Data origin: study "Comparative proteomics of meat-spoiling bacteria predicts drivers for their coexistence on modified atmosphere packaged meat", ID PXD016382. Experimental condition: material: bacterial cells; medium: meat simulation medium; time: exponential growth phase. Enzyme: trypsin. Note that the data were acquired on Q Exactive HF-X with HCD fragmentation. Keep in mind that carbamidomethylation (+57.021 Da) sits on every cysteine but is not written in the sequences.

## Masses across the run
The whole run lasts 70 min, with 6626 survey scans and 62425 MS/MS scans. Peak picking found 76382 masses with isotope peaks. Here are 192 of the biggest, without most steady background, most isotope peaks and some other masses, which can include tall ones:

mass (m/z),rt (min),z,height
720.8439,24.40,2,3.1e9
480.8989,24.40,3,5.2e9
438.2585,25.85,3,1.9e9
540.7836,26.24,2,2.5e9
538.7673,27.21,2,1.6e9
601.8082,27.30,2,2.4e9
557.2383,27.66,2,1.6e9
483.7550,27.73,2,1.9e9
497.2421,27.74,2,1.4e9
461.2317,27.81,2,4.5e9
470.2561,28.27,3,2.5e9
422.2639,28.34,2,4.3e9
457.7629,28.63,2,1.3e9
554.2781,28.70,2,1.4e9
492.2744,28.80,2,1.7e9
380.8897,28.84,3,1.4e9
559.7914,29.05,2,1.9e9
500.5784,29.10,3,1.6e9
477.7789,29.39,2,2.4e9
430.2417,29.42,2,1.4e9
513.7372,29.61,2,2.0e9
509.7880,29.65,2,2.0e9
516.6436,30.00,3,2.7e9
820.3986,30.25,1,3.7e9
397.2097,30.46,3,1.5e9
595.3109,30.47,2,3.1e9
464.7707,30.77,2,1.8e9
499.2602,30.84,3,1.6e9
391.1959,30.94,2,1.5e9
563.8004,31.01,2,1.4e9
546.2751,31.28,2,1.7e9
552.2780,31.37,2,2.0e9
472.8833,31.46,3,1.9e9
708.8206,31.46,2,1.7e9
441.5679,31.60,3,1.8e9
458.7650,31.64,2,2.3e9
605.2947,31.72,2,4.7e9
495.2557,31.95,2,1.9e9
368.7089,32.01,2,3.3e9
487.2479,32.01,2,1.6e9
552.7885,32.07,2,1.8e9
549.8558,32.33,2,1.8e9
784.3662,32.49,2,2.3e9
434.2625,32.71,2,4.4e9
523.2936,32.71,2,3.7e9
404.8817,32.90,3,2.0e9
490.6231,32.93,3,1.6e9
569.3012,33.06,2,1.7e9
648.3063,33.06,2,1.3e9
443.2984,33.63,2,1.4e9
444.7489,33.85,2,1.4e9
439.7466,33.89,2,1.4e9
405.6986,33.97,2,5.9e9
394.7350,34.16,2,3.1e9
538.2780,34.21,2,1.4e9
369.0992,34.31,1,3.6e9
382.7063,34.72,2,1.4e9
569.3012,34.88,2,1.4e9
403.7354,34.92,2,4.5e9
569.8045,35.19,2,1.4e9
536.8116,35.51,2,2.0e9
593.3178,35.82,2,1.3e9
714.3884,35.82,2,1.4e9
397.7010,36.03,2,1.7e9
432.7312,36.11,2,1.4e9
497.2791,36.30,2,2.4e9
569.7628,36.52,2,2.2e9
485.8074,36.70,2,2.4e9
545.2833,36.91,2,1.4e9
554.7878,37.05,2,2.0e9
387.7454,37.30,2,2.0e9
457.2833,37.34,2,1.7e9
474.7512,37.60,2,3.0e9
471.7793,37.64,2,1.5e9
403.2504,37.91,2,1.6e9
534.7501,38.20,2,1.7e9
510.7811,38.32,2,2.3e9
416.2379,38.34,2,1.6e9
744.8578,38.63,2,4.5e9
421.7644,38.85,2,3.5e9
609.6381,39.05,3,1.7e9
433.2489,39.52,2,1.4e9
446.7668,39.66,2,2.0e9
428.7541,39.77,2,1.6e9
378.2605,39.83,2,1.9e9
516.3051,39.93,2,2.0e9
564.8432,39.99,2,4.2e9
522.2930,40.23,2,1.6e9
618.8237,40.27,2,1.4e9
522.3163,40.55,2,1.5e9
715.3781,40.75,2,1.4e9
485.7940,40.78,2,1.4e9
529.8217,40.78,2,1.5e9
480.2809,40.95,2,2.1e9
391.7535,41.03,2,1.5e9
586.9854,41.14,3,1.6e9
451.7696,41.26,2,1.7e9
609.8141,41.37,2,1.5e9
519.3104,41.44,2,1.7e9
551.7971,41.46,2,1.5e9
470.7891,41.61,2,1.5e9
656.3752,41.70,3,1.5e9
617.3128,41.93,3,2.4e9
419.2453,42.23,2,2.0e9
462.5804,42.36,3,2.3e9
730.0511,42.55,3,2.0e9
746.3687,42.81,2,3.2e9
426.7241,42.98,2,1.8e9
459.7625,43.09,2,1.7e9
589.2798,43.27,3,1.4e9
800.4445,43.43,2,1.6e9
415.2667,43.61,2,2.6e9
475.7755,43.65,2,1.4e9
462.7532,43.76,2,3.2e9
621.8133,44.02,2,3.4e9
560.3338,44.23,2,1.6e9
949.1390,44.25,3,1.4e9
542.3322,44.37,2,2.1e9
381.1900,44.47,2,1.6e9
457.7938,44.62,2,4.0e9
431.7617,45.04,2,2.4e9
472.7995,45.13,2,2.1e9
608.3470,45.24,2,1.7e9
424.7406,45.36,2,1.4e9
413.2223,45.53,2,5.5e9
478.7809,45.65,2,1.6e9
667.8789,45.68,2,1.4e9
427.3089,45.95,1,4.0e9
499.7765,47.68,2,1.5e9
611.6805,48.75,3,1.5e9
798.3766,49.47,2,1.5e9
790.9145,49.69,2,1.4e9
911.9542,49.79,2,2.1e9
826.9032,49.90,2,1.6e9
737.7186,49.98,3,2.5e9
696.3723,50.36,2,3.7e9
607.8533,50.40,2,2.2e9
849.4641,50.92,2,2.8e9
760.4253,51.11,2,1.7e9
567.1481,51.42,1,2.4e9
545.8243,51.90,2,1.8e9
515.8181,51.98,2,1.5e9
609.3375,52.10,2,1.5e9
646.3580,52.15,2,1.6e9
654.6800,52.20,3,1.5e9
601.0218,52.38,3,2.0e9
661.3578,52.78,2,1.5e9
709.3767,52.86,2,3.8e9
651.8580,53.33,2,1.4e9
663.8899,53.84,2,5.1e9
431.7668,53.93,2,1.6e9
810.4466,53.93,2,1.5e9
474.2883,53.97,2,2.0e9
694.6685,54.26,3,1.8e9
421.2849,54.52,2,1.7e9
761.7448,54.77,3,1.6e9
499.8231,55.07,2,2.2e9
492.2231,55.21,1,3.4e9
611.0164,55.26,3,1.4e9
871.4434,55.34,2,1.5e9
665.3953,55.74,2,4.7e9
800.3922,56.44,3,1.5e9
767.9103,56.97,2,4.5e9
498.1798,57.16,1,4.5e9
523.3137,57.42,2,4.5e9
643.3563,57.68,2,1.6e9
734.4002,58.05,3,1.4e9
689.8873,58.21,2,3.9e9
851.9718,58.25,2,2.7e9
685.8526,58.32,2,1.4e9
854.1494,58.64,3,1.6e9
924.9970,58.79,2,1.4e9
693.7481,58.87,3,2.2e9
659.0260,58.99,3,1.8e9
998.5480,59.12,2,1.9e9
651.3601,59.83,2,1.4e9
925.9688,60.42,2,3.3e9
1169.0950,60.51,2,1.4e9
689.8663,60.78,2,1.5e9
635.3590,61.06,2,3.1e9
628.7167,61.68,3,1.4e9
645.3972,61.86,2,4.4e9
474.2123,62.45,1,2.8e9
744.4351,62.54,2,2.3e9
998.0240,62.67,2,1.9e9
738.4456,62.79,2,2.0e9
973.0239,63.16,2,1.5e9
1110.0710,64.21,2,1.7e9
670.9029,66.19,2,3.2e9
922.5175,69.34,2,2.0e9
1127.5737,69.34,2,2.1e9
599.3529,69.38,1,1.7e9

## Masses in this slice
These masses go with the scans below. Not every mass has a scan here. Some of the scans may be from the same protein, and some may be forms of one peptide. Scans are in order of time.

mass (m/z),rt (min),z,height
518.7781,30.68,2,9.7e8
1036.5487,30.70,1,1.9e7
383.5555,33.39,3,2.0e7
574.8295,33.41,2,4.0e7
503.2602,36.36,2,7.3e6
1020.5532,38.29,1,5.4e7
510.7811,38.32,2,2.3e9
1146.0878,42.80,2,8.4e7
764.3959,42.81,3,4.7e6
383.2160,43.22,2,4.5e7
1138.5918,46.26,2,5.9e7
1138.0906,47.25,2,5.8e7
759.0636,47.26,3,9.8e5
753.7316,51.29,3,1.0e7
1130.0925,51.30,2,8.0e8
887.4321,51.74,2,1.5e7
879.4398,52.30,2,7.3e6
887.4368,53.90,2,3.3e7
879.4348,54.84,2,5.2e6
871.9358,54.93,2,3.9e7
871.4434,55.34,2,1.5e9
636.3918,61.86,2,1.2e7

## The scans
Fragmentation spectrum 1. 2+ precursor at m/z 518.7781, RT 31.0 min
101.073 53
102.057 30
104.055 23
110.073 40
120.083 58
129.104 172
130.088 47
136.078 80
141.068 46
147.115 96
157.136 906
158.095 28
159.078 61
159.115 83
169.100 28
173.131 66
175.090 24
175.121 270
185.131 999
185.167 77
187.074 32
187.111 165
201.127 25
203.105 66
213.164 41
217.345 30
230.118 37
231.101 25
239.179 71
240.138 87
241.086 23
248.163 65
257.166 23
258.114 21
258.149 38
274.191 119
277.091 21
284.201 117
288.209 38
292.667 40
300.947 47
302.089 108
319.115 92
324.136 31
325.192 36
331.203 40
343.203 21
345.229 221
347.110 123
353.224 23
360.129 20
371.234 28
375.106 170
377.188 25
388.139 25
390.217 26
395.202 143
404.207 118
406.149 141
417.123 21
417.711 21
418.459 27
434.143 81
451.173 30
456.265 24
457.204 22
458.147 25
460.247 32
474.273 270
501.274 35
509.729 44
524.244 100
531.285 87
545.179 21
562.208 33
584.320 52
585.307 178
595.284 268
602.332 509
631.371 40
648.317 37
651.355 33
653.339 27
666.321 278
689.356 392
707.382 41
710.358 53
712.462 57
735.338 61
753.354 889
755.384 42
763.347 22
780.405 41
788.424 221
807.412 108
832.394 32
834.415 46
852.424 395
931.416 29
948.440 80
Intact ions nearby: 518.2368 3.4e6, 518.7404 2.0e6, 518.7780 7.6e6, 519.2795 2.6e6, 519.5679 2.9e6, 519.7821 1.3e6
Hits:
#1 ALVSAAEM[Oxidation]TK: 0.99
Protein: Class II fructose-bisphosphate aldolase (RAK27_14945, A0AAW9KCY8)
Annotated peaks: 102.057 (E immonium), 104.055 (M immonium), 129.104 (y1-H2O), 130.088 (y1-NH3), 141.068 (internal SA-H2O), 147.115 (y1), 157.136 (a2), 159.078 (internal SA), 159.115 (internal VS-CO), 169.100 (internal VS-H2O), 185.131 (b2), 185.167 (internal LV-CO), 187.111 (internal VS), 213.164 (internal LV), 230.118 (internal SAA), 240.138 (internal VSA-H2O), 248.163 (y2), 258.149 (internal VSA), 277.091 (internal EM[Oxidation]), 284.201 (b3), 331.203 (y3-CH4SO), 353.224 (b4-H2O), 371.234 (b4), 377.188 (y3-H2O), 395.202 (y3), 417.711 (y8-H2O++), 460.247 (y4-CH4SO), 524.244 (y4), 531.285 (y5-CH4SO), 595.284 (y5), 648.317 (y6-H2O), 666.321 (y6), 689.356 (y7-CH4SO), 735.338 (y7-H2O), 753.354 (y7), 788.424 (y8-CH4SO), 834.415 (y8-H2O), 852.424 (y8)

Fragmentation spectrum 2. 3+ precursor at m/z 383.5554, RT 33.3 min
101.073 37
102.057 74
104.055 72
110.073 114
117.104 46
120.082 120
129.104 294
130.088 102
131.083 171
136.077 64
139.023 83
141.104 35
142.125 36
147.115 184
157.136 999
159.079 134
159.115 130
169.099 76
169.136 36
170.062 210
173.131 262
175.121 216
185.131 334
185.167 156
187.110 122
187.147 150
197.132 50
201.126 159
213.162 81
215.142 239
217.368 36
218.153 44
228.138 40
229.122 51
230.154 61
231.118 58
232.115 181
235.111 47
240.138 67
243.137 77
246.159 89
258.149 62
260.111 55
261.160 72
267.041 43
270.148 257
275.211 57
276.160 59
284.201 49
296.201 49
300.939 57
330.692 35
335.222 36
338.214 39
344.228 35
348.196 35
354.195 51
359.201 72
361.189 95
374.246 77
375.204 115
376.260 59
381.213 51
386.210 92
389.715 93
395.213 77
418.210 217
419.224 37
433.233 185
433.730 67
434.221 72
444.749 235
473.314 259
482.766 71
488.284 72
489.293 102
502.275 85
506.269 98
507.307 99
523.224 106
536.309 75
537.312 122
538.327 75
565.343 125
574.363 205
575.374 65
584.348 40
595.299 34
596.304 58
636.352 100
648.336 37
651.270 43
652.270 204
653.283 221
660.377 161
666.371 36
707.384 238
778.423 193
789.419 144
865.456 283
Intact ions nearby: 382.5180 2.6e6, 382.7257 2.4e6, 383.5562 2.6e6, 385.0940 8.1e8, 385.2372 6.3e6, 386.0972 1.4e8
Relative to scan 1, the neutral mass is about 112.10 Da heavier. The peaks in common include scan 1's b2, b3 and y1. Moved by the same mass: scan 1's y3 to 507.307 (y4 here), y4 to 636.352 (y5 here), y5 to 707.384 (y6 here), y6 to 778.423 (y7 here), y7 to 865.456 (y8 here).
Hits:
#1 ALVSAAEMTKK: 0.99
Protein: Class II fructose-bisphosphate aldolase (RAK27_14945, A0AAW9KCY8)
Annotated peaks: 102.057 (E immonium), 104.055 (M immonium), 129.104 (y1-H2O), 130.088 (y1-NH3), 147.115 (y1), 157.136 (a2), 185.131 (b2), 240.138 (internal VSA-H2O), 258.149 (internal VSA), 275.211 (y2), 284.201 (b3), 354.195 (y6++), 376.260 (y3), 389.715 (y7++), 433.233 (y8++), 482.766 (y9++), 489.293 (y4-H2O), 507.307 (y4), 636.352 (y5), 707.384 (y6), 778.423 (y7), 865.456 (y8)

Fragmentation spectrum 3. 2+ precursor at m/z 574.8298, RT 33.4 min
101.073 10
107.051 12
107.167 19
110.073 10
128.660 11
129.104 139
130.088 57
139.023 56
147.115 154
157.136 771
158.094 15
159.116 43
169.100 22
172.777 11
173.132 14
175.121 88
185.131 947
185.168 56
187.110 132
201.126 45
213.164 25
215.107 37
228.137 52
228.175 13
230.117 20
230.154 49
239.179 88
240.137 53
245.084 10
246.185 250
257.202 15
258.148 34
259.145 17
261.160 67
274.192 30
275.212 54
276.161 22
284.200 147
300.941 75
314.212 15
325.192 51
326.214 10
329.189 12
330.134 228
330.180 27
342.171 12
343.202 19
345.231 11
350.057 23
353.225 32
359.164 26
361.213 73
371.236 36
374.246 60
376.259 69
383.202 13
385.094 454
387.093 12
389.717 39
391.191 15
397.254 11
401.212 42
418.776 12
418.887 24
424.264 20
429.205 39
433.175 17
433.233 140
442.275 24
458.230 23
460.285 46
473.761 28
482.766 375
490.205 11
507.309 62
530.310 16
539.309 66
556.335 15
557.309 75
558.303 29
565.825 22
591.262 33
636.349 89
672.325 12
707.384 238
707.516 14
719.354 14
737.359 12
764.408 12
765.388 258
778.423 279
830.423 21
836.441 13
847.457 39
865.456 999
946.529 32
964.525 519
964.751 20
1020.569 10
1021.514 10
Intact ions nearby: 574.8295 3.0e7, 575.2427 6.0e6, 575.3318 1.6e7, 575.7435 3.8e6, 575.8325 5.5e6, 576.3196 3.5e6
Same neutral mass as scan 2, in a different charge state and at about the same time. Shared peaks include that scan's y3, y5, y6, y7, y7++, y8, y8++ and y9++.
Hits:
#1 ALVSAAEMTKK: 0.99
Protein: Class II fructose-bisphosphate aldolase (RAK27_14945, A0AAW9KCY8)
Annotated peaks: 129.104 (y1-H2O), 130.088 (y1-NH3), 147.115 (y1), 157.136 (a2), 159.116 (internal VS-CO), 169.100 (internal VS-H2O), 185.131 (b2), 185.168 (internal LV-CO), 187.110 (internal VS), 213.164 (internal LV), 230.117 (internal SAA), 230.154 (internal TK), 240.137 (internal VSA-H2O), 257.202 (y2-H2O), 258.148 (internal VSA), 275.212 (y2), 284.200 (b3), 329.189 (internal VSAA), 353.225 (b4-H2O), 359.164 (internal SAAE), 371.236 (b4), 376.259 (y3), 389.717 (y7++), 424.264 (b5-H2O), 433.233 (y8++), 442.275 (b5), 473.761 (y9-H2O++), 482.766 (y9++), 539.309 (y10++), 565.825 (p-H2O++), 636.349 (y5), 707.384 (y6), 778.423 (y7), 865.456 (y8), 964.525 (y9)

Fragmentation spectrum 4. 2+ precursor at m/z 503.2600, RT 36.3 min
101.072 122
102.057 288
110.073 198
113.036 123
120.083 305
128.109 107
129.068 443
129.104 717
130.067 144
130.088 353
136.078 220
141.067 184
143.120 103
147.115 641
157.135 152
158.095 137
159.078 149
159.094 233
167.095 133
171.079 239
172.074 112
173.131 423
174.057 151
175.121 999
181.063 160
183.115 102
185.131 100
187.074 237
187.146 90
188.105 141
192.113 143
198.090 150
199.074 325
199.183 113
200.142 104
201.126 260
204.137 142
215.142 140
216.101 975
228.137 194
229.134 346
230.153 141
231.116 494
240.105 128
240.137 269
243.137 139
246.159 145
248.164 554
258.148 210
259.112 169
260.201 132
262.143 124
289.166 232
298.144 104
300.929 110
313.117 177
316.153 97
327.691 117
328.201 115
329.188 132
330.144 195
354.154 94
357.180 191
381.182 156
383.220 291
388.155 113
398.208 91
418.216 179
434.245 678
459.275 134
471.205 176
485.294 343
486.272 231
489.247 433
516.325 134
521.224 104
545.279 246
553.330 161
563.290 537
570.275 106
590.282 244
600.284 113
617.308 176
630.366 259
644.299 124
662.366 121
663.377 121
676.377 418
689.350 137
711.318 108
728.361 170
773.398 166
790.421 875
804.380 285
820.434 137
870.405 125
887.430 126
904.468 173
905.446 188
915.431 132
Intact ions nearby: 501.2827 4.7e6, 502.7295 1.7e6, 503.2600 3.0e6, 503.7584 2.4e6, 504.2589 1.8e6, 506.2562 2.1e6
Hits:
#1 TNNLEWTK: 0.99
Protein: Class II fructose-bisphosphate aldolase (RAK27_14945, A0AAW9KCY8)
Annotated peaks: 102.057 (E immonium), 129.104 (y1-H2O), 130.088 (y1-NH3), 147.115 (y1), 159.094 (W immonium), 188.105 (a2), 198.090 (b2-H2O), 199.074 (b2-NH3), 216.101 (b2), 230.153 (y2-H2O), 248.164 (y2), 313.117 (b3-NH3), 330.144 (b3), 357.180 (internal NLE), 434.245 (y3), 545.279 (y4-H2O), 563.290 (y4), 676.377 (y5), 773.398 (y6-NH3), 790.421 (y6), 887.430 (y7-NH3), 904.468 (y7)

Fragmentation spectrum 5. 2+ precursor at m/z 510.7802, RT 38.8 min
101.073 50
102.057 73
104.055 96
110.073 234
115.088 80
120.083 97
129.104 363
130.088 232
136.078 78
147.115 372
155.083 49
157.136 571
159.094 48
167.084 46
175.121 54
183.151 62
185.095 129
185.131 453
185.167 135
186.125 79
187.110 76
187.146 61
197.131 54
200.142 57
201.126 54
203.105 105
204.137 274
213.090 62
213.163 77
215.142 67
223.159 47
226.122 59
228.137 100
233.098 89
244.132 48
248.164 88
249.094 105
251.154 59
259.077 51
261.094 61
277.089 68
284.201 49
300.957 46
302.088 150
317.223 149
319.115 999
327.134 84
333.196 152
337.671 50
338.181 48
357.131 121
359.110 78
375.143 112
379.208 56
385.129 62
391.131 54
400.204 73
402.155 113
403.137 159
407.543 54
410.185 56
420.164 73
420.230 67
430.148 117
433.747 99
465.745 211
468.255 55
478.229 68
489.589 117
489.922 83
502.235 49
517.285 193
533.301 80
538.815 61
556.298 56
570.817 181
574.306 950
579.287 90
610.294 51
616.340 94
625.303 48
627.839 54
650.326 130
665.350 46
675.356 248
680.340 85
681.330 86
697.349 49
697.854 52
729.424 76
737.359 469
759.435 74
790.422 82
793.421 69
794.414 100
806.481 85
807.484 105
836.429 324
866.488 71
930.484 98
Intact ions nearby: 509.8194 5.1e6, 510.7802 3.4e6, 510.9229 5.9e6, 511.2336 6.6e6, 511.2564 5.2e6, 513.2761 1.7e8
Relative to scan 1, the neutral mass is about 16.00 Da lighter. Recurring here: that scan's b2, b3, y1 and y2. Shifted by that mass: that scan's y3 to 379.208, y5 to 579.287, y6 to 650.326, y7 to 737.359, y8 to 836.429.
Hits:
#1 ALVSAAEMTK: 0.99
Protein: Class II fructose-bisphosphate aldolase (RAK27_14945, A0AAW9KCY8)
Annotated peaks: 102.057 (E immonium), 104.055 (M immonium), 129.104 (y1-H2O), 130.088 (y1-NH3), 147.115 (y1), 157.136 (a2), 185.131 (b2), 248.164 (y2), 284.201 (b3), 379.208 (y3), 579.287 (y5), 650.326 (y6), 737.359 (y7), 836.429 (y8)

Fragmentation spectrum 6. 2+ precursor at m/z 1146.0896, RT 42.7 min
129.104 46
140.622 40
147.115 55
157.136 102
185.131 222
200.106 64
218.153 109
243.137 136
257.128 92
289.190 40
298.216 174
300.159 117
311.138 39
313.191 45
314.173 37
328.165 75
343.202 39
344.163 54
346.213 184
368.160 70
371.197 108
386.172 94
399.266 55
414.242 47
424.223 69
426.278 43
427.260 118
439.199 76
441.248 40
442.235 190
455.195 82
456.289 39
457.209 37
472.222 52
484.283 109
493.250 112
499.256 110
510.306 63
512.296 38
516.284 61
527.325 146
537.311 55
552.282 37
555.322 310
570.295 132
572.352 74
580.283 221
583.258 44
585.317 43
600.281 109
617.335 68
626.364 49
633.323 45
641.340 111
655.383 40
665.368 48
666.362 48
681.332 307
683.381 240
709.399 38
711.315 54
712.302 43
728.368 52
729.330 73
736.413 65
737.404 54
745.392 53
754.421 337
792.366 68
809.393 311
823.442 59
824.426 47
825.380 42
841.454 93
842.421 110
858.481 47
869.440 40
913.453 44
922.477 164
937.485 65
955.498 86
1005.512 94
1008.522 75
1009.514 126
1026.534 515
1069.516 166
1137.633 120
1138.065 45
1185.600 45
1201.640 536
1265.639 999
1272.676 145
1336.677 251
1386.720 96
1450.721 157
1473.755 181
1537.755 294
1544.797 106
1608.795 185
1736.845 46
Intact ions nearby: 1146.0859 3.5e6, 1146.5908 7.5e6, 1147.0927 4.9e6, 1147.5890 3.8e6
Hits:
#1 AILEGAQASNAPVM[Oxidation]IQTSM[Oxidation]GAAK: 0.99
Protein: Class II fructose-bisphosphate aldolase (RAK27_14945, A0AAW9KCY8)
Annotated peaks: 129.104 (y1-H2O), 147.115 (y1), 157.136 (a2), 185.131 (b2), 200.106 (internal AQ), 218.153 (y2), 243.137 (internal LE), 257.128 (internal GAQ), 289.190 (y3), 298.216 (b3), 300.159 (internal LEG), 328.165 (internal GAQA), 343.202 (internal IQT), 344.163 (internal ASNA), 346.213 (y4), 371.197 (internal LEGA), 386.172 (internal EGAQ), 399.266 (a4), 427.260 (b4), 456.289 (a5), 484.283 (b5), 493.250 (y5), 516.284 (y6-CH4SO), 527.325 (a6), 537.311 (b6-H2O), 555.322 (b6), 580.283 (y6), 585.317 (internal PVM[Oxidation]IQ), 617.335 (y7-CH4SO), 633.323 (y12++), 655.383 (a7), 665.368 (b7-H2O), 681.332 (y7), 683.381 (b7), 736.413 (b8-H2O), 745.392 (y8-CH4SO), 754.421 (b8), 792.366 (y8-NH3), 809.393 (y8), 823.442 (b9-H2O), 824.426 (b9-NH3), 841.454 (b9), 858.481 (y9-CH4SO), 922.477 (y9), 937.485 (b10-H2O), 955.498 (b10), 1005.512 (y10-CH4SO), 1008.522 (b11-H2O), 1009.514 (b11-NH3), 1026.534 (b11), 1069.516 (y10), 1201.640 (y12-CH4SO), 1265.639 (y12), 1272.676 (y13-CH4SO), 1336.677 (y13), 1386.720 (y14-CH4SO), 1450.721 (y14), 1473.755 (y15-CH4SO), 1537.755 (y15), 1544.797 (y16-CH4SO), 1608.795 (y16), 1736.845 (y17)

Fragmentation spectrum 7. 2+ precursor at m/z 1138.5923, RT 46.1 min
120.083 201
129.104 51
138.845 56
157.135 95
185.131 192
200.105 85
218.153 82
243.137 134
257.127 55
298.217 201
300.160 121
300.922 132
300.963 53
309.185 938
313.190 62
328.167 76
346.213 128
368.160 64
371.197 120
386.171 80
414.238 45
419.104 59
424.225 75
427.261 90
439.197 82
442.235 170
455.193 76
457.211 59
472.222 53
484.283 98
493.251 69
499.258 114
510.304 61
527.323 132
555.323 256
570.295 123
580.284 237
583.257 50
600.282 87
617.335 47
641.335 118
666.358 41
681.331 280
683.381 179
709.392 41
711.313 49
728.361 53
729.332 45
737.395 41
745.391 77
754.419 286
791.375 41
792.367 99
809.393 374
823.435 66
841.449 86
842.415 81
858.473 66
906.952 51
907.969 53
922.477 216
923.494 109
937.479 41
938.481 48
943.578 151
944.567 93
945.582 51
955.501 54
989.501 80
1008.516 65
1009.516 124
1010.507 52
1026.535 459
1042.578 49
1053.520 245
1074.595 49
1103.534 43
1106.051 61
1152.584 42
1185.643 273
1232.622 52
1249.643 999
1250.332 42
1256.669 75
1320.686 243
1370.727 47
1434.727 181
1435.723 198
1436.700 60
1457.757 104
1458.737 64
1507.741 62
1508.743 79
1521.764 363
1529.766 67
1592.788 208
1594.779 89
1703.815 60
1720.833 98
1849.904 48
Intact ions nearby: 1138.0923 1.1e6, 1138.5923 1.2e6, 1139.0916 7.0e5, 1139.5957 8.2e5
Hits:
#1 AILEGAQASNAPVMIQTSM[Oxidation]GAAK at M+1: 0.99
Protein: Class II fructose-bisphosphate aldolase (RAK27_14945, A0AAW9KCY8)
Annotated peaks: 129.104 (y1-H2O), 157.135 (a2), 185.131 (b2), 200.105 (internal AQ), 218.153 (y2), 243.137 (internal LE), 257.127 (internal GAQ), 298.217 (b3), 300.160 (internal LEG), 328.167 (internal GAQA), 346.213 (y4), 371.197 (internal LEGA), 386.171 (internal EGAQ), 427.261 (b4), 484.283 (b5), 493.251 (y5), 527.323 (a6), 555.323 (b6), 580.284 (y6), 617.335 (y7-CH4SO), 666.358 (b7-NH3), 681.331 (y7), 683.381 (b7), 737.395 (b8-NH3), 745.391 (y8-CH4SO), 754.419 (b8), 791.375 (y8-H2O), 792.367 (y8-NH3), 809.393 (y8), 823.435 (b9-H2O), 841.449 (b9), 922.477 (y9), 937.479 (b10-H2O), 938.481 (b10-H2O isotope), 955.501 (b10), 1008.516 (b11-H2O), 1009.516 (b11-NH3), 1026.535 (b11), 1053.520 (y10), 1152.584 (y11), 1185.643 (y12-CH4SO), 1232.622 (y12-NH3), 1249.643 (y12), 1320.686 (y13), 1370.727 (y14-CH4SO), 1434.727 (y14), 1435.723 (y14 isotope), 1457.757 (y15-CH4SO), 1521.764 (y15), 1592.788 (y16)

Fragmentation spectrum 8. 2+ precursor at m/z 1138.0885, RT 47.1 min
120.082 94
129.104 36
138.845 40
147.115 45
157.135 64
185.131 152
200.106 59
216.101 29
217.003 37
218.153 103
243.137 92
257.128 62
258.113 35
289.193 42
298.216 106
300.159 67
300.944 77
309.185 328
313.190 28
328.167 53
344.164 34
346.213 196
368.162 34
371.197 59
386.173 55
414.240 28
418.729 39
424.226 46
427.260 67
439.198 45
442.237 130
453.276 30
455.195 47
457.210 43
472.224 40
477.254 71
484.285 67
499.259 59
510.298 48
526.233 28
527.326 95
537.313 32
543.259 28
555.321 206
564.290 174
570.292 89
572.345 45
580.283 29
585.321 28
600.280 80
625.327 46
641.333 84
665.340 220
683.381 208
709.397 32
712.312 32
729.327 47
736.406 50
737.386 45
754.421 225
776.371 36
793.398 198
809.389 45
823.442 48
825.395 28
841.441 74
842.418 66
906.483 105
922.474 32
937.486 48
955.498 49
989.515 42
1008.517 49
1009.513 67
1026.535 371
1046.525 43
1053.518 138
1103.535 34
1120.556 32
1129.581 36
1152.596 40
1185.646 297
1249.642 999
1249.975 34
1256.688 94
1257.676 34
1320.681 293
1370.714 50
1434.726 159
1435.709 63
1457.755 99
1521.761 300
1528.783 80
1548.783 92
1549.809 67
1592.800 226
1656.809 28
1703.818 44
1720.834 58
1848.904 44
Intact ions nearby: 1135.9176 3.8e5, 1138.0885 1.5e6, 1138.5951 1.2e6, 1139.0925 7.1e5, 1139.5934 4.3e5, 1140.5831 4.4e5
Compared with scan 6, the neutral mass is about 16.00 Da lighter. Recurring here: that scan's b7, b8, b10, b11, y1, y2, y3 and y4. Moved by the same mass: scan 6's y5 to 477.254, y6 to 564.290, y7 to 665.340, y8 to 793.398, y9 to 906.483.
Hits:
#1 AILEGAQASNAPVM[Oxidation]IQTSMGAAK: 0.99
Protein: Class II fructose-bisphosphate aldolase (RAK27_14945, A0AAW9KCY8)
Annotated peaks: 129.104 (y1-H2O), 147.115 (y1), 157.135 (a2), 185.131 (b2), 200.106 (internal AQ), 218.153 (y2), 243.137 (internal LE), 257.128 (internal GAQ), 258.113 (internal EGA), 289.193 (y3), 298.216 (b3), 300.159 (internal LEG), 328.167 (internal GAQA), 344.164 (internal ASNA), 346.213 (y4), 371.197 (internal LEGA), 386.173 (internal EGAQ), 427.260 (b4), 477.254 (y5), 484.285 (b5), 527.326 (a6), 537.313 (b6-H2O), 555.321 (b6), 564.290 (y6), 625.327 (y12++), 665.340 (y7), 683.381 (b7), 736.406 (b8-H2O), 737.386 (b8-NH3), 754.421 (b8), 776.371 (y8-NH3), 793.398 (y8), 823.442 (b9-H2O), 906.483 (y9), 937.486 (b10-H2O), 955.498 (b10), 989.515 (y10-CH4SO), 1008.517 (b11-H2O), 1009.513 (b11-NH3), 1026.535 (b11), 1053.518 (y10), 1129.581 (p-NH3++), 1152.596 (y11), 1185.646 (y12-CH4SO), 1249.642 (y12), 1256.688 (y13-CH4SO), 1320.681 (y13), 1434.726 (y14), 1457.755 (y15-CH4SO), 1521.761 (y15), 1592.800 (y16), 1703.818 (y17-NH3), 1848.904 (y19)

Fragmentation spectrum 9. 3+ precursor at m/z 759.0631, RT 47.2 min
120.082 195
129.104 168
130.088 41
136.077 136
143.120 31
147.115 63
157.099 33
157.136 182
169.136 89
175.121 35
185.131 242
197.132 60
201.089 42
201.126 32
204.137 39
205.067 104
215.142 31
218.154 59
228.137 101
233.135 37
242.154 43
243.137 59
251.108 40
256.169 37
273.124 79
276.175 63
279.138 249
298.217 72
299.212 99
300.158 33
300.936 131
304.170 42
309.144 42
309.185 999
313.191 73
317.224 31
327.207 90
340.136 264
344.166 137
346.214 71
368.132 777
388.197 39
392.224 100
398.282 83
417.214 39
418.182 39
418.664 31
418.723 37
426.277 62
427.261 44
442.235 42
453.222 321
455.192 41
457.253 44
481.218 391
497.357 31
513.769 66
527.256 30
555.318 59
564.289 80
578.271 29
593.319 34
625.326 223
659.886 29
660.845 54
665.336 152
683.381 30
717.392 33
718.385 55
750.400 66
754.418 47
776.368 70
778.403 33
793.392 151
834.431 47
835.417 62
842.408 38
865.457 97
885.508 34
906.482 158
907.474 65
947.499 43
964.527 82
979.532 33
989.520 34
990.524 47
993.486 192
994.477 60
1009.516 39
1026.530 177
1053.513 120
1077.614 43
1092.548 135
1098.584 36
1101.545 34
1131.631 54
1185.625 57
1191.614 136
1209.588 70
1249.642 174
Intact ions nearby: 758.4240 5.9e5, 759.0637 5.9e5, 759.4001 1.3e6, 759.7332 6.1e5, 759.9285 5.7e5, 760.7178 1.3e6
Same neutral mass as scan 8, in a different charge state and at about the same time. Shared peaks include scan 8's y4, y6, y7, y8, y9, y10, y12 and y12++.
Hits:
#1 AILEGAQASNAPVM[Oxidation]IQTSMGAAK: 0.99
Protein: Class II fructose-bisphosphate aldolase (RAK27_14945, A0AAW9KCY8)
Annotated peaks: 129.104 (y1-H2O), 130.088 (y1-NH3), 147.115 (y1), 157.136 (a2), 185.131 (b2), 201.126 (y2-NH3), 218.154 (y2), 273.124 (internal ASN), 298.217 (b3), 300.158 (internal LEG), 344.166 (internal PVM[Oxidation]), 346.214 (y4), 388.197 (y8-H2O++), 427.261 (b4), 457.253 (internal PVM[Oxidation]I), 555.318 (b6), 564.289 (y6), 625.326 (y12++), 660.845 (y13++), 665.336 (y7), 683.381 (b7), 754.418 (b8), 776.368 (y8-NH3), 793.392 (y8), 906.482 (y9), 989.520 (y10-CH4SO), 1009.516 (b11-NH3), 1026.530 (b11), 1053.513 (y10), 1249.642 (y12)

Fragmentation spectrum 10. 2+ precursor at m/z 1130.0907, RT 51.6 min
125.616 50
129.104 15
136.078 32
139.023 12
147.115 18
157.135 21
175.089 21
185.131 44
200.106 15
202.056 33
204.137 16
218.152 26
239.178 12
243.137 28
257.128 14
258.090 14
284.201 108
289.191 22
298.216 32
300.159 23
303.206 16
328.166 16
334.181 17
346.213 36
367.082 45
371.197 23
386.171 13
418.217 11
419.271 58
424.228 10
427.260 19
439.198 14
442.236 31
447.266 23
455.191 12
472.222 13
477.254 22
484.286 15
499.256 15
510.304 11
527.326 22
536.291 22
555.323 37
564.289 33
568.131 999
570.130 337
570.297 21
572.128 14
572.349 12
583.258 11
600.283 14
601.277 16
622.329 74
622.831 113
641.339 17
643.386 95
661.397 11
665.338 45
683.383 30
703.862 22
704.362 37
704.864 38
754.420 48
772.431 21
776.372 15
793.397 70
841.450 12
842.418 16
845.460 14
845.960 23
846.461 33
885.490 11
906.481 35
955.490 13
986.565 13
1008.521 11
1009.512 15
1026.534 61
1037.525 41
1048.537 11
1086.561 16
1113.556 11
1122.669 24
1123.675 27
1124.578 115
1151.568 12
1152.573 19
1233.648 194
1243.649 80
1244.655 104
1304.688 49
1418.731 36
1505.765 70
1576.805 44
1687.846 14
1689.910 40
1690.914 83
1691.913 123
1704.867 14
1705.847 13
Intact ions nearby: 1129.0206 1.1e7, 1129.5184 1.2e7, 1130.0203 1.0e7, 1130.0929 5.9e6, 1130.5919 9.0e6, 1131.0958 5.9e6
Compared with scan 8, the neutral mass is about 16.00 Da lighter. Recurring here: scan 8's y2, y3, y4, y5, y6, y7, y8 and y9. Shifted by that mass: scan 8's y10 to 1037.525, y12 to 1233.648, y13 to 1304.688, y14 to 1418.731, y15 to 1505.765.
Hits:
#1 AILEGAQASNAPVMIQTSMGAAK: 0.99
Protein: Class II fructose-bisphosphate aldolase (RAK27_14945, A0AAW9KCY8)
Annotated peaks: 129.104 (y1-H2O), 147.115 (y1), 157.135 (a2), 185.131 (b2), 200.106 (internal GAA), 218.152 (y2), 257.128 (internal GAQ), 289.191 (y3), 298.216 (b3), 300.159 (internal LEG), 328.166 (internal GAQA), 346.213 (y4), 371.197 (internal LEGA), 386.171 (internal EGAQ), 427.260 (b4), 477.254 (y5), 484.286 (b5), 527.326 (a6), 555.323 (b6), 564.289 (y6), 665.338 (y7), 683.383 (b7), 754.420 (b8), 776.372 (y8-NH3), 793.397 (y8), 841.450 (b9), 906.481 (y9), 955.490 (b10), 1008.521 (b11-H2O), 1009.512 (b11-NH3), 1026.534 (b11), 1037.525 (y10), 1233.648 (y12), 1304.688 (y13), 1418.731 (y14), 1505.765 (y15), 1576.805 (y16), 1687.846 (y17-NH3), 1704.867 (y17)

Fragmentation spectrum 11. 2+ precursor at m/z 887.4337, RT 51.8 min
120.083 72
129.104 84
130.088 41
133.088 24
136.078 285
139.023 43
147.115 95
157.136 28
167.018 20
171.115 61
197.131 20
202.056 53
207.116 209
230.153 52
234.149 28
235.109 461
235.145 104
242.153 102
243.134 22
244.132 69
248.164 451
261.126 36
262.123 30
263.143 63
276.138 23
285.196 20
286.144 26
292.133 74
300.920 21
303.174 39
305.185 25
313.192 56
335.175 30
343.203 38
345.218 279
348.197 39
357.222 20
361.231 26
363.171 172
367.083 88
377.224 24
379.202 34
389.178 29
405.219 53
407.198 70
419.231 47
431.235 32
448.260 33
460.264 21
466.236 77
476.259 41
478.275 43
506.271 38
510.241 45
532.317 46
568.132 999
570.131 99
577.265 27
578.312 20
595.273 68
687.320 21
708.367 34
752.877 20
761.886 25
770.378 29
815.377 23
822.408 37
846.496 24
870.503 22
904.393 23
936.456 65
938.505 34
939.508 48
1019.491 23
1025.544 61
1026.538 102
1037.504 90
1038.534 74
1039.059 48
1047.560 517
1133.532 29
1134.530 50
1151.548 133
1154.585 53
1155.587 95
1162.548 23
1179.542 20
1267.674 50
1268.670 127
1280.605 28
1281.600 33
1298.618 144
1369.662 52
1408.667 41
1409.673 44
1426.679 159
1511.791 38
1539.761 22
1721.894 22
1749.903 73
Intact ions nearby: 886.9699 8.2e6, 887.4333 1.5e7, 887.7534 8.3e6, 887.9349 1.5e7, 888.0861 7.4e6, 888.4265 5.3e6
Hits:
#1 YAIGAFNTNNLEW[Dioxidation]TK: 0.90
Protein: Class II fructose-bisphosphate aldolase (RAK27_14945, A0AAW9KCY8)
Annotated peaks: 120.083 (F immonium), 129.104 (y1-H2O), 130.088 (y1-NH3), 136.078 (Y immonium), 147.115 (y1), 207.116 (a2), 230.153 (y2-H2O), 235.109 (b2), 242.153 (internal AIG), 248.164 (y2), 276.138 (internal GAF), 313.192 (internal AIGA), 348.197 (b3), 363.171 (internal FNT), 377.224 (a4), 405.219 (b4), 448.260 (a5), 466.236 (y3), 476.259 (b5), 577.265 (y4-H2O), 708.367 (y5), 822.408 (y6), 936.456 (y7), 1019.491 (y8-H2O), 1037.504 (y8), 1133.532 (y9-H2O), 1134.530 (y9-NH3), 1151.548 (y9), 1280.605 (y10-H2O), 1281.600 (y10-NH3), 1298.618 (y10), 1369.662 (y11), 1408.667 (y12-H2O), 1409.673 (y12-H2O isotope), 1426.679 (y12), 1539.761 (y13)

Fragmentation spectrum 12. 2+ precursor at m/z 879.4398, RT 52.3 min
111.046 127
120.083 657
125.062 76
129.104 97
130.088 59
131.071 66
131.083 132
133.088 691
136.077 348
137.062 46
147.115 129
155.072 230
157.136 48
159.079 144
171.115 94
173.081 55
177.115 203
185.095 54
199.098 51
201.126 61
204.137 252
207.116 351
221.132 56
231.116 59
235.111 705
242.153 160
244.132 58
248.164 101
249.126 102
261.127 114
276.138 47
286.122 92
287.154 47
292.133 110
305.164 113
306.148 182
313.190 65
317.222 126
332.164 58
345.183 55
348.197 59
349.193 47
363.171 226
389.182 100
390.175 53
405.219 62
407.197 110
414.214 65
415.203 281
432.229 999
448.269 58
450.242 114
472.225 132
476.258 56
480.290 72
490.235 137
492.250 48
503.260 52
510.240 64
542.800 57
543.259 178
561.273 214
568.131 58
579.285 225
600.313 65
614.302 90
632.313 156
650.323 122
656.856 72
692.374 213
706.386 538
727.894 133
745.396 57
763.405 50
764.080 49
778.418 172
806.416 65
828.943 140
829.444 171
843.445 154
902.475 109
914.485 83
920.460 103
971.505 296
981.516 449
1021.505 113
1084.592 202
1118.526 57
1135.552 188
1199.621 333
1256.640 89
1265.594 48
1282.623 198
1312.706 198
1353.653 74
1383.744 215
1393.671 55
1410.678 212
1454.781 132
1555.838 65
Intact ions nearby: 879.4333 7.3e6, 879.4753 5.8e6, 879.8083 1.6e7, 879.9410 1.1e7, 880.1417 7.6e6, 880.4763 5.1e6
Relative to scan 11, the neutral mass is about 15.99 Da lighter. Recurring here: that scan's b2, b3, b4, b5, y1 and y2. Shifted by that mass: scan 11's y3 to 450.242, y5 to 692.374, y6 to 806.416, y7 to 920.460, y8 to 1021.505.
Hits:
#1 YAIGAFNTNNLEW[Oxidation]TK: 0.90
Protein: Class II fructose-bisphosphate aldolase (RAK27_14945, A0AAW9KCY8)
Annotated peaks: 120.083 (F immonium), 129.104 (y1-H2O), 130.088 (y1-NH3), 136.077 (Y immonium), 147.115 (y1), 207.116 (a2), 235.111 (b2), 242.153 (internal AIG), 248.164 (y2), 276.138 (internal GAF), 313.190 (internal AIGA), 348.197 (b3), 363.171 (internal FNT), 405.219 (b4), 432.229 (y3-H2O), 450.242 (y3), 476.258 (b5), 561.273 (y4-H2O), 579.285 (y4), 692.374 (y5), 806.416 (y6), 920.460 (y7), 1021.505 (y8), 1118.526 (y9-NH3), 1135.552 (y9), 1265.594 (y10-NH3), 1282.623 (y10), 1353.653 (y11), 1410.678 (y12)

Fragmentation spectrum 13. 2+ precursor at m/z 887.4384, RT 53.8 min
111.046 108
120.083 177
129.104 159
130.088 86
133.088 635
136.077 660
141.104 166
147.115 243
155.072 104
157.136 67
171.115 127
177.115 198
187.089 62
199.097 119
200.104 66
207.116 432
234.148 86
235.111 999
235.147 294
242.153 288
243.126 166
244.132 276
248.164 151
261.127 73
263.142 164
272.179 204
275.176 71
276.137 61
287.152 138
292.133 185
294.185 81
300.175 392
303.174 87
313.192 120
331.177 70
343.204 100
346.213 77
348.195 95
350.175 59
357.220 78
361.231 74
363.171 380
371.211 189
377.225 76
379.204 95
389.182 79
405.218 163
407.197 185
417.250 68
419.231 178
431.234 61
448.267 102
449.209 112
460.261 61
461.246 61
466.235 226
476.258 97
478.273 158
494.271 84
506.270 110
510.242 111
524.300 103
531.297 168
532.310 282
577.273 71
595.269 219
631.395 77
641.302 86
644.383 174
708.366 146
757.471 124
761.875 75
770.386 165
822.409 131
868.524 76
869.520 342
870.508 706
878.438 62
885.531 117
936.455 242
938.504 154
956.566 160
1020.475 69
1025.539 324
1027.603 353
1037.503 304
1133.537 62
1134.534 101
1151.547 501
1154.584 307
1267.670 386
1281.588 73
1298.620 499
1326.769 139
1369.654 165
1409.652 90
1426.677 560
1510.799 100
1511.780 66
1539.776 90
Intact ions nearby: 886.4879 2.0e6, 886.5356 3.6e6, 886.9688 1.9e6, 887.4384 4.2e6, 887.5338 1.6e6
Same precursor as scan 11, but 2 min later. Recurring here: scan 11's y6, y7, y8, y9, y10, y11, y12 and y13.
Hits:
#1 YAIGAFNTNNLEW[Dioxidation]TK: 0.90
Protein: Class II fructose-bisphosphate aldolase (RAK27_14945, A0AAW9KCY8)
Annotated peaks: 120.083 (F immonium), 129.104 (y1-H2O), 130.088 (y1-NH3), 136.077 (Y immonium), 147.115 (y1), 207.116 (a2), 235.111 (b2), 242.153 (internal AIG), 248.164 (y2), 276.137 (internal GAF), 313.192 (internal AIGA), 348.195 (b3), 363.171 (internal FNT), 377.225 (a4), 405.218 (b4), 449.209 (y3-NH3), 466.235 (y3), 476.258 (b5), 577.273 (y4-H2O), 641.302 (y10-NH3++), 708.366 (y5), 761.875 (y13-NH3++), 770.386 (y13++), 822.409 (y6), 878.438 (p-H2O++), 936.455 (y7), 1020.475 (y8-NH3), 1037.503 (y8), 1133.537 (y9-H2O), 1151.547 (y9), 1281.588 (y10-NH3), 1298.620 (y10), 1369.654 (y11), 1409.652 (y12-NH3), 1426.677 (y12), 1539.776 (y13)

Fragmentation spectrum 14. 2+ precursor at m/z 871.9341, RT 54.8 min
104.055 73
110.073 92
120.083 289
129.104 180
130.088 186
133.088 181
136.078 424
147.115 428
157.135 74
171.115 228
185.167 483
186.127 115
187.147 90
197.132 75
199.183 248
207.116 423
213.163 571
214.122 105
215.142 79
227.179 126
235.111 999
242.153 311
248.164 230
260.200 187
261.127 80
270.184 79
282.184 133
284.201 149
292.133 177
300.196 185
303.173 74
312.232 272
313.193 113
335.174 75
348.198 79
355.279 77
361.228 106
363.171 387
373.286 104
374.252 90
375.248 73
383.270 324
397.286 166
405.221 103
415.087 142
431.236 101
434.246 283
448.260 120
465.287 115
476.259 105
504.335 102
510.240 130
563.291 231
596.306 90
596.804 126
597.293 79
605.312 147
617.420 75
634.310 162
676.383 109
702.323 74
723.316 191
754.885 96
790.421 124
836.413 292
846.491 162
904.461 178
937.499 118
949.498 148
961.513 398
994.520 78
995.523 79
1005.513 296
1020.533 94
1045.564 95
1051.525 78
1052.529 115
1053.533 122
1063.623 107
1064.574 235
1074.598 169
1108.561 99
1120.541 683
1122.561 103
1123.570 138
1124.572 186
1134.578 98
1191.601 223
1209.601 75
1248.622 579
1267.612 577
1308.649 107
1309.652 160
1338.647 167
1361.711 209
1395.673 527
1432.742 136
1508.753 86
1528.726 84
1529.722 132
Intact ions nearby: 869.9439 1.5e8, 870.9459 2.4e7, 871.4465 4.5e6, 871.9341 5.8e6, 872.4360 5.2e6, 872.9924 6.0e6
Against scan 12, this peptide measures about 15.01 Da lighter. The peaks in common include scan 12's b2, b3, b4, b5, y1 and y2. Shifted by that mass: scan 12's y9 to 1120.541, y10 to 1267.612, y11 to 1338.647, y12 to 1395.673.
Hits:
#1 YAIGAFN[Deamidated]TNNLEWTK: 0.99
Protein: Class II fructose-bisphosphate aldolase (RAK27_14945, A0AAW9KCY8)
Annotated peaks: 120.083 (F immonium), 129.104 (y1-H2O), 130.088 (y1-NH3), 136.078 (Y immonium), 147.115 (y1), 207.116 (a2), 235.111 (b2), 242.153 (internal AIG), 248.164 (y2), 313.193 (internal AIGA), 348.198 (b3), 405.221 (b4), 434.246 (y3), 448.260 (a5), 476.259 (b5), 563.291 (y4), 605.312 (b6-H2O), 634.310 (y10++), 754.885 (y13++), 790.421 (y6), 904.461 (y7), 1005.513 (y8), 1120.541 (y9), 1267.612 (y10), 1338.647 (y11), 1395.673 (y12), 1508.753 (y13)

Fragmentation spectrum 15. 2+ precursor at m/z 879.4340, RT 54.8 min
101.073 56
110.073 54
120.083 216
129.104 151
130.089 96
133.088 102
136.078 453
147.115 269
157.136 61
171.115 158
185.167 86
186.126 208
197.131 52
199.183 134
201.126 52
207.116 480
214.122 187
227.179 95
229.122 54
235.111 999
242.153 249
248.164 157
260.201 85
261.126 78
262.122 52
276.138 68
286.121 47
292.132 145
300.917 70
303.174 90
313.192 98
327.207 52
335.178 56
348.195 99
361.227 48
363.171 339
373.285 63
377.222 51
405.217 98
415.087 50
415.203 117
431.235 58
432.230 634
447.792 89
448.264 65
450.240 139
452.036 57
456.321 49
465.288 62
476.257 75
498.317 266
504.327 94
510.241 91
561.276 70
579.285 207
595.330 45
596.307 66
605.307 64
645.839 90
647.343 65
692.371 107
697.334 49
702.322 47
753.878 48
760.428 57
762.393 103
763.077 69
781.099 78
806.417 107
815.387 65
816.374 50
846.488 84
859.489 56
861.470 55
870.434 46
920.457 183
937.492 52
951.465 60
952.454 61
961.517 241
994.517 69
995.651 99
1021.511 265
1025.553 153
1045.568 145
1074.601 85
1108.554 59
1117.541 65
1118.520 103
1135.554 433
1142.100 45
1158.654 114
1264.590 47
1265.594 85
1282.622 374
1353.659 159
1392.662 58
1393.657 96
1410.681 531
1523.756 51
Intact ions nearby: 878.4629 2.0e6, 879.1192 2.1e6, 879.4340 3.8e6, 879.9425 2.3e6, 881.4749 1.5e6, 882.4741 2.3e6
Same precursor as scan 12, but 3 min later. Recurring here: scan 12's y5, y6, y7, y8, y9, y10, y11 and y12.
Hits:
#1 YAIGAFNTNNLEW[Oxidation]TK: 0.90
Protein: Class II fructose-bisphosphate aldolase (RAK27_14945, A0AAW9KCY8)
Annotated peaks: 120.083 (F immonium), 129.104 (y1-H2O), 130.089 (y1-NH3), 136.078 (Y immonium), 147.115 (y1), 171.115 (internal IG), 207.116 (a2), 235.111 (b2), 242.153 (internal AIG), 248.164 (y2), 262.122 (internal FN), 276.138 (internal GAF), 313.192 (internal AIGA), 348.195 (b3), 363.171 (internal FNT), 377.222 (a4), 405.217 (b4), 432.230 (y3-H2O), 448.264 (a5), 450.240 (y3), 476.257 (b5), 561.276 (y4-H2O), 579.285 (y4), 692.371 (y5), 697.334 (y12-NH3++), 753.878 (y13-NH3++), 762.393 (y13++), 806.417 (y6), 870.434 (p-H2O++), 920.457 (y7), 952.454 (b9), 1021.511 (y8), 1117.541 (y9-H2O), 1118.520 (y9-NH3), 1135.554 (y9), 1265.594 (y10-NH3), 1282.622 (y10), 1353.659 (y11), 1392.662 (y12-H2O), 1393.657 (y12-NH3), 1410.681 (y12), 1523.756 (y13)

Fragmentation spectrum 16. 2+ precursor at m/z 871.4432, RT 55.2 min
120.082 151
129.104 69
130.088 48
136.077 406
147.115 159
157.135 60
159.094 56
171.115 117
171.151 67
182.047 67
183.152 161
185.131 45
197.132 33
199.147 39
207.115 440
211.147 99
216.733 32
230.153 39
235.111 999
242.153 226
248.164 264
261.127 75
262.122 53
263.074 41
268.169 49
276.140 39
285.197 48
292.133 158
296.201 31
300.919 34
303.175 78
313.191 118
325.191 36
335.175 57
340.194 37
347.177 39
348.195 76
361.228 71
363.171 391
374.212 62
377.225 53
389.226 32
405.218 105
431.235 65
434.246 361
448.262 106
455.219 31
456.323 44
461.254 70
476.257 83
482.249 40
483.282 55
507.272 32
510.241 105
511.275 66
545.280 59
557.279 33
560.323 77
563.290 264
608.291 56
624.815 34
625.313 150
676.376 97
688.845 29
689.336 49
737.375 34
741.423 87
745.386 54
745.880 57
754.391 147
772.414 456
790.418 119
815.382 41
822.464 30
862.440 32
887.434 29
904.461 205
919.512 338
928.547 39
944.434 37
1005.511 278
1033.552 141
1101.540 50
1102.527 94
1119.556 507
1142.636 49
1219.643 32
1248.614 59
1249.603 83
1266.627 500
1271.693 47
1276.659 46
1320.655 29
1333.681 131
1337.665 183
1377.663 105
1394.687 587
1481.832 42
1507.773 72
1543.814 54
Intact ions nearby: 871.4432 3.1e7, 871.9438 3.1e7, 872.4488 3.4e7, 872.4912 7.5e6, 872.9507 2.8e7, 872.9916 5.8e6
Relative to scan 14, the neutral mass is about 0.98 Da lighter. The peaks in common include scan 14's b5, y1, y2, y3, y4, y6, y7 and y8. Moved by the same mass: that scan's y9 to 1119.556, y10 to 1266.627, y11 to 1337.665, y12 to 1394.687, y13 to 1507.773.
Hits:
#1 YAIGAFNTNNLEWTK: 0.99
Protein: Class II fructose-bisphosphate aldolase (RAK27_14945, A0AAW9KCY8)
Annotated peaks: 120.082 (F immonium), 129.104 (y1-H2O), 130.088 (y1-NH3), 136.077 (Y immonium), 147.115 (y1), 157.135 (internal AI-CO), 159.094 (W immonium), 171.115 (internal IG), 185.131 (internal AI), 207.115 (a2), 230.153 (y2-H2O), 235.111 (b2), 242.153 (internal AIG), 248.164 (y2), 262.122 (internal FN), 276.140 (internal GAF), 313.191 (internal AIGA), 348.195 (b3), 363.171 (internal FNT), 377.225 (a4), 389.226 (internal IGAF), 405.218 (b4), 434.246 (y3), 448.262 (a5), 476.257 (b5), 545.280 (y4-H2O), 563.290 (y4), 624.815 (y10-H2O++), 676.376 (y5), 688.845 (y12-H2O++), 689.336 (y12-NH3++), 737.375 (b7), 745.386 (y13-H2O++), 745.880 (y13-NH3++), 754.391 (y13++), 772.414 (y6-H2O), 790.418 (y6), 862.440 (p-H2O++), 887.434 (y7-NH3), 904.461 (y7), 1005.511 (y8), 1101.540 (y9-H2O), 1102.527 (y9-NH3), 1119.556 (y9), 1248.614 (y10-H2O), 1249.603 (y10-NH3), 1266.627 (y10), 1337.665 (y11), 1377.663 (y12-NH3), 1394.687 (y12), 1507.773 (y13)
Likely also present: VVPLGGWNPYVVSAQR [z=2] - 199.147 (b2), 296.201 (b3), 461.254 (y4), 560.323 (y5), 919.512 (y8), 1033.552 (y9), 1219.643 (y10), 1276.659 (y11), 1333.681 (y12), 1543.814 (y14)

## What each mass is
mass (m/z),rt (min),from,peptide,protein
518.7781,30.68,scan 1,ALVSAAEM[Oxidation]TK,Class II fructose-bisphosphate aldolase (A0AAW9KCY8)
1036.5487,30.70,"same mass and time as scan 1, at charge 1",ALVSAAEM[Oxidation]TK,Class II fructose-bisphosphate aldolase (A0AAW9KCY8)
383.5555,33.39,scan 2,ALVSAAEMTKK,Class II fructose-bisphosphate aldolase (A0AAW9KCY8)
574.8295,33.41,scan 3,ALVSAAEMTKK,Class II fructose-bisphosphate aldolase (A0AAW9KCY8)
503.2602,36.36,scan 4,TNNLEWTK,Class II fructose-bisphosphate aldolase (A0AAW9KCY8)
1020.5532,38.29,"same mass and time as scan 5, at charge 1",ALVSAAEMTK,Class II fructose-bisphosphate aldolase (A0AAW9KCY8)
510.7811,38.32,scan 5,ALVSAAEMTK,Class II fructose-bisphosphate aldolase (A0AAW9KCY8)
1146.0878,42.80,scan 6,AILEGAQASNAPVM[Oxidation]IQTSM[Oxidation]GAAK,Class II fructose-bisphosphate aldolase (A0AAW9KCY8)
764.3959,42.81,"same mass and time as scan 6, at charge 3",AILEGAQASNAPVM[Oxidation]IQTSM[Oxidation]GAAK,Class II fructose-bisphosphate aldolase (A0AAW9KCY8)
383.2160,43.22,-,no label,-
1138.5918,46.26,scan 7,AILEGAQASNAPVMIQTSM[Oxidation]GAAK at M+1,Class II fructose-bisphosphate aldolase (A0AAW9KCY8)
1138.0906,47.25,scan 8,AILEGAQASNAPVM[Oxidation]IQTSMGAAK,Class II fructose-bisphosphate aldolase (A0AAW9KCY8)
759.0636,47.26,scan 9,AILEGAQASNAPVM[Oxidation]IQTSMGAAK,Class II fructose-bisphosphate aldolase (A0AAW9KCY8)
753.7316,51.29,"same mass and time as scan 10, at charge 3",AILEGAQASNAPVMIQTSMGAAK,Class II fructose-bisphosphate aldolase (A0AAW9KCY8)
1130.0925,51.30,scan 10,AILEGAQASNAPVMIQTSMGAAK,Class II fructose-bisphosphate aldolase (A0AAW9KCY8)
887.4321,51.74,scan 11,YAIGAFNTNNLEW[Dioxidation]TK,Class II fructose-bisphosphate aldolase (A0AAW9KCY8)
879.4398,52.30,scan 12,YAIGAFNTNNLEW[Oxidation]TK,Class II fructose-bisphosphate aldolase (A0AAW9KCY8)
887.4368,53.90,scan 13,YAIGAFNTNNLEW[Dioxidation]TK,Class II fructose-bisphosphate aldolase (A0AAW9KCY8)
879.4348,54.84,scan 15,YAIGAFNTNNLEW[Oxidation]TK,Class II fructose-bisphosphate aldolase (A0AAW9KCY8)
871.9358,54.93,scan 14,YAIGAFN[Deamidated]TNNLEWTK,Class II fructose-bisphosphate aldolase (A0AAW9KCY8)
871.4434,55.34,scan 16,YAIGAFNTNNLEWTK,Class II fructose-bisphosphate aldolase (A0AAW9KCY8)
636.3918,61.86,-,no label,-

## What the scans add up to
- Scans 1, 2, 3, 4, 5, 6, 7, 8, 9, 10, 11, 12, 13, 14, 15 and 16: 5 peptides of Class II fructose-bisphosphate aldolase (RAK27_14945, A0AAW9KCY8). These scans cover residues 2-12 and 18-55 of its 288 residues.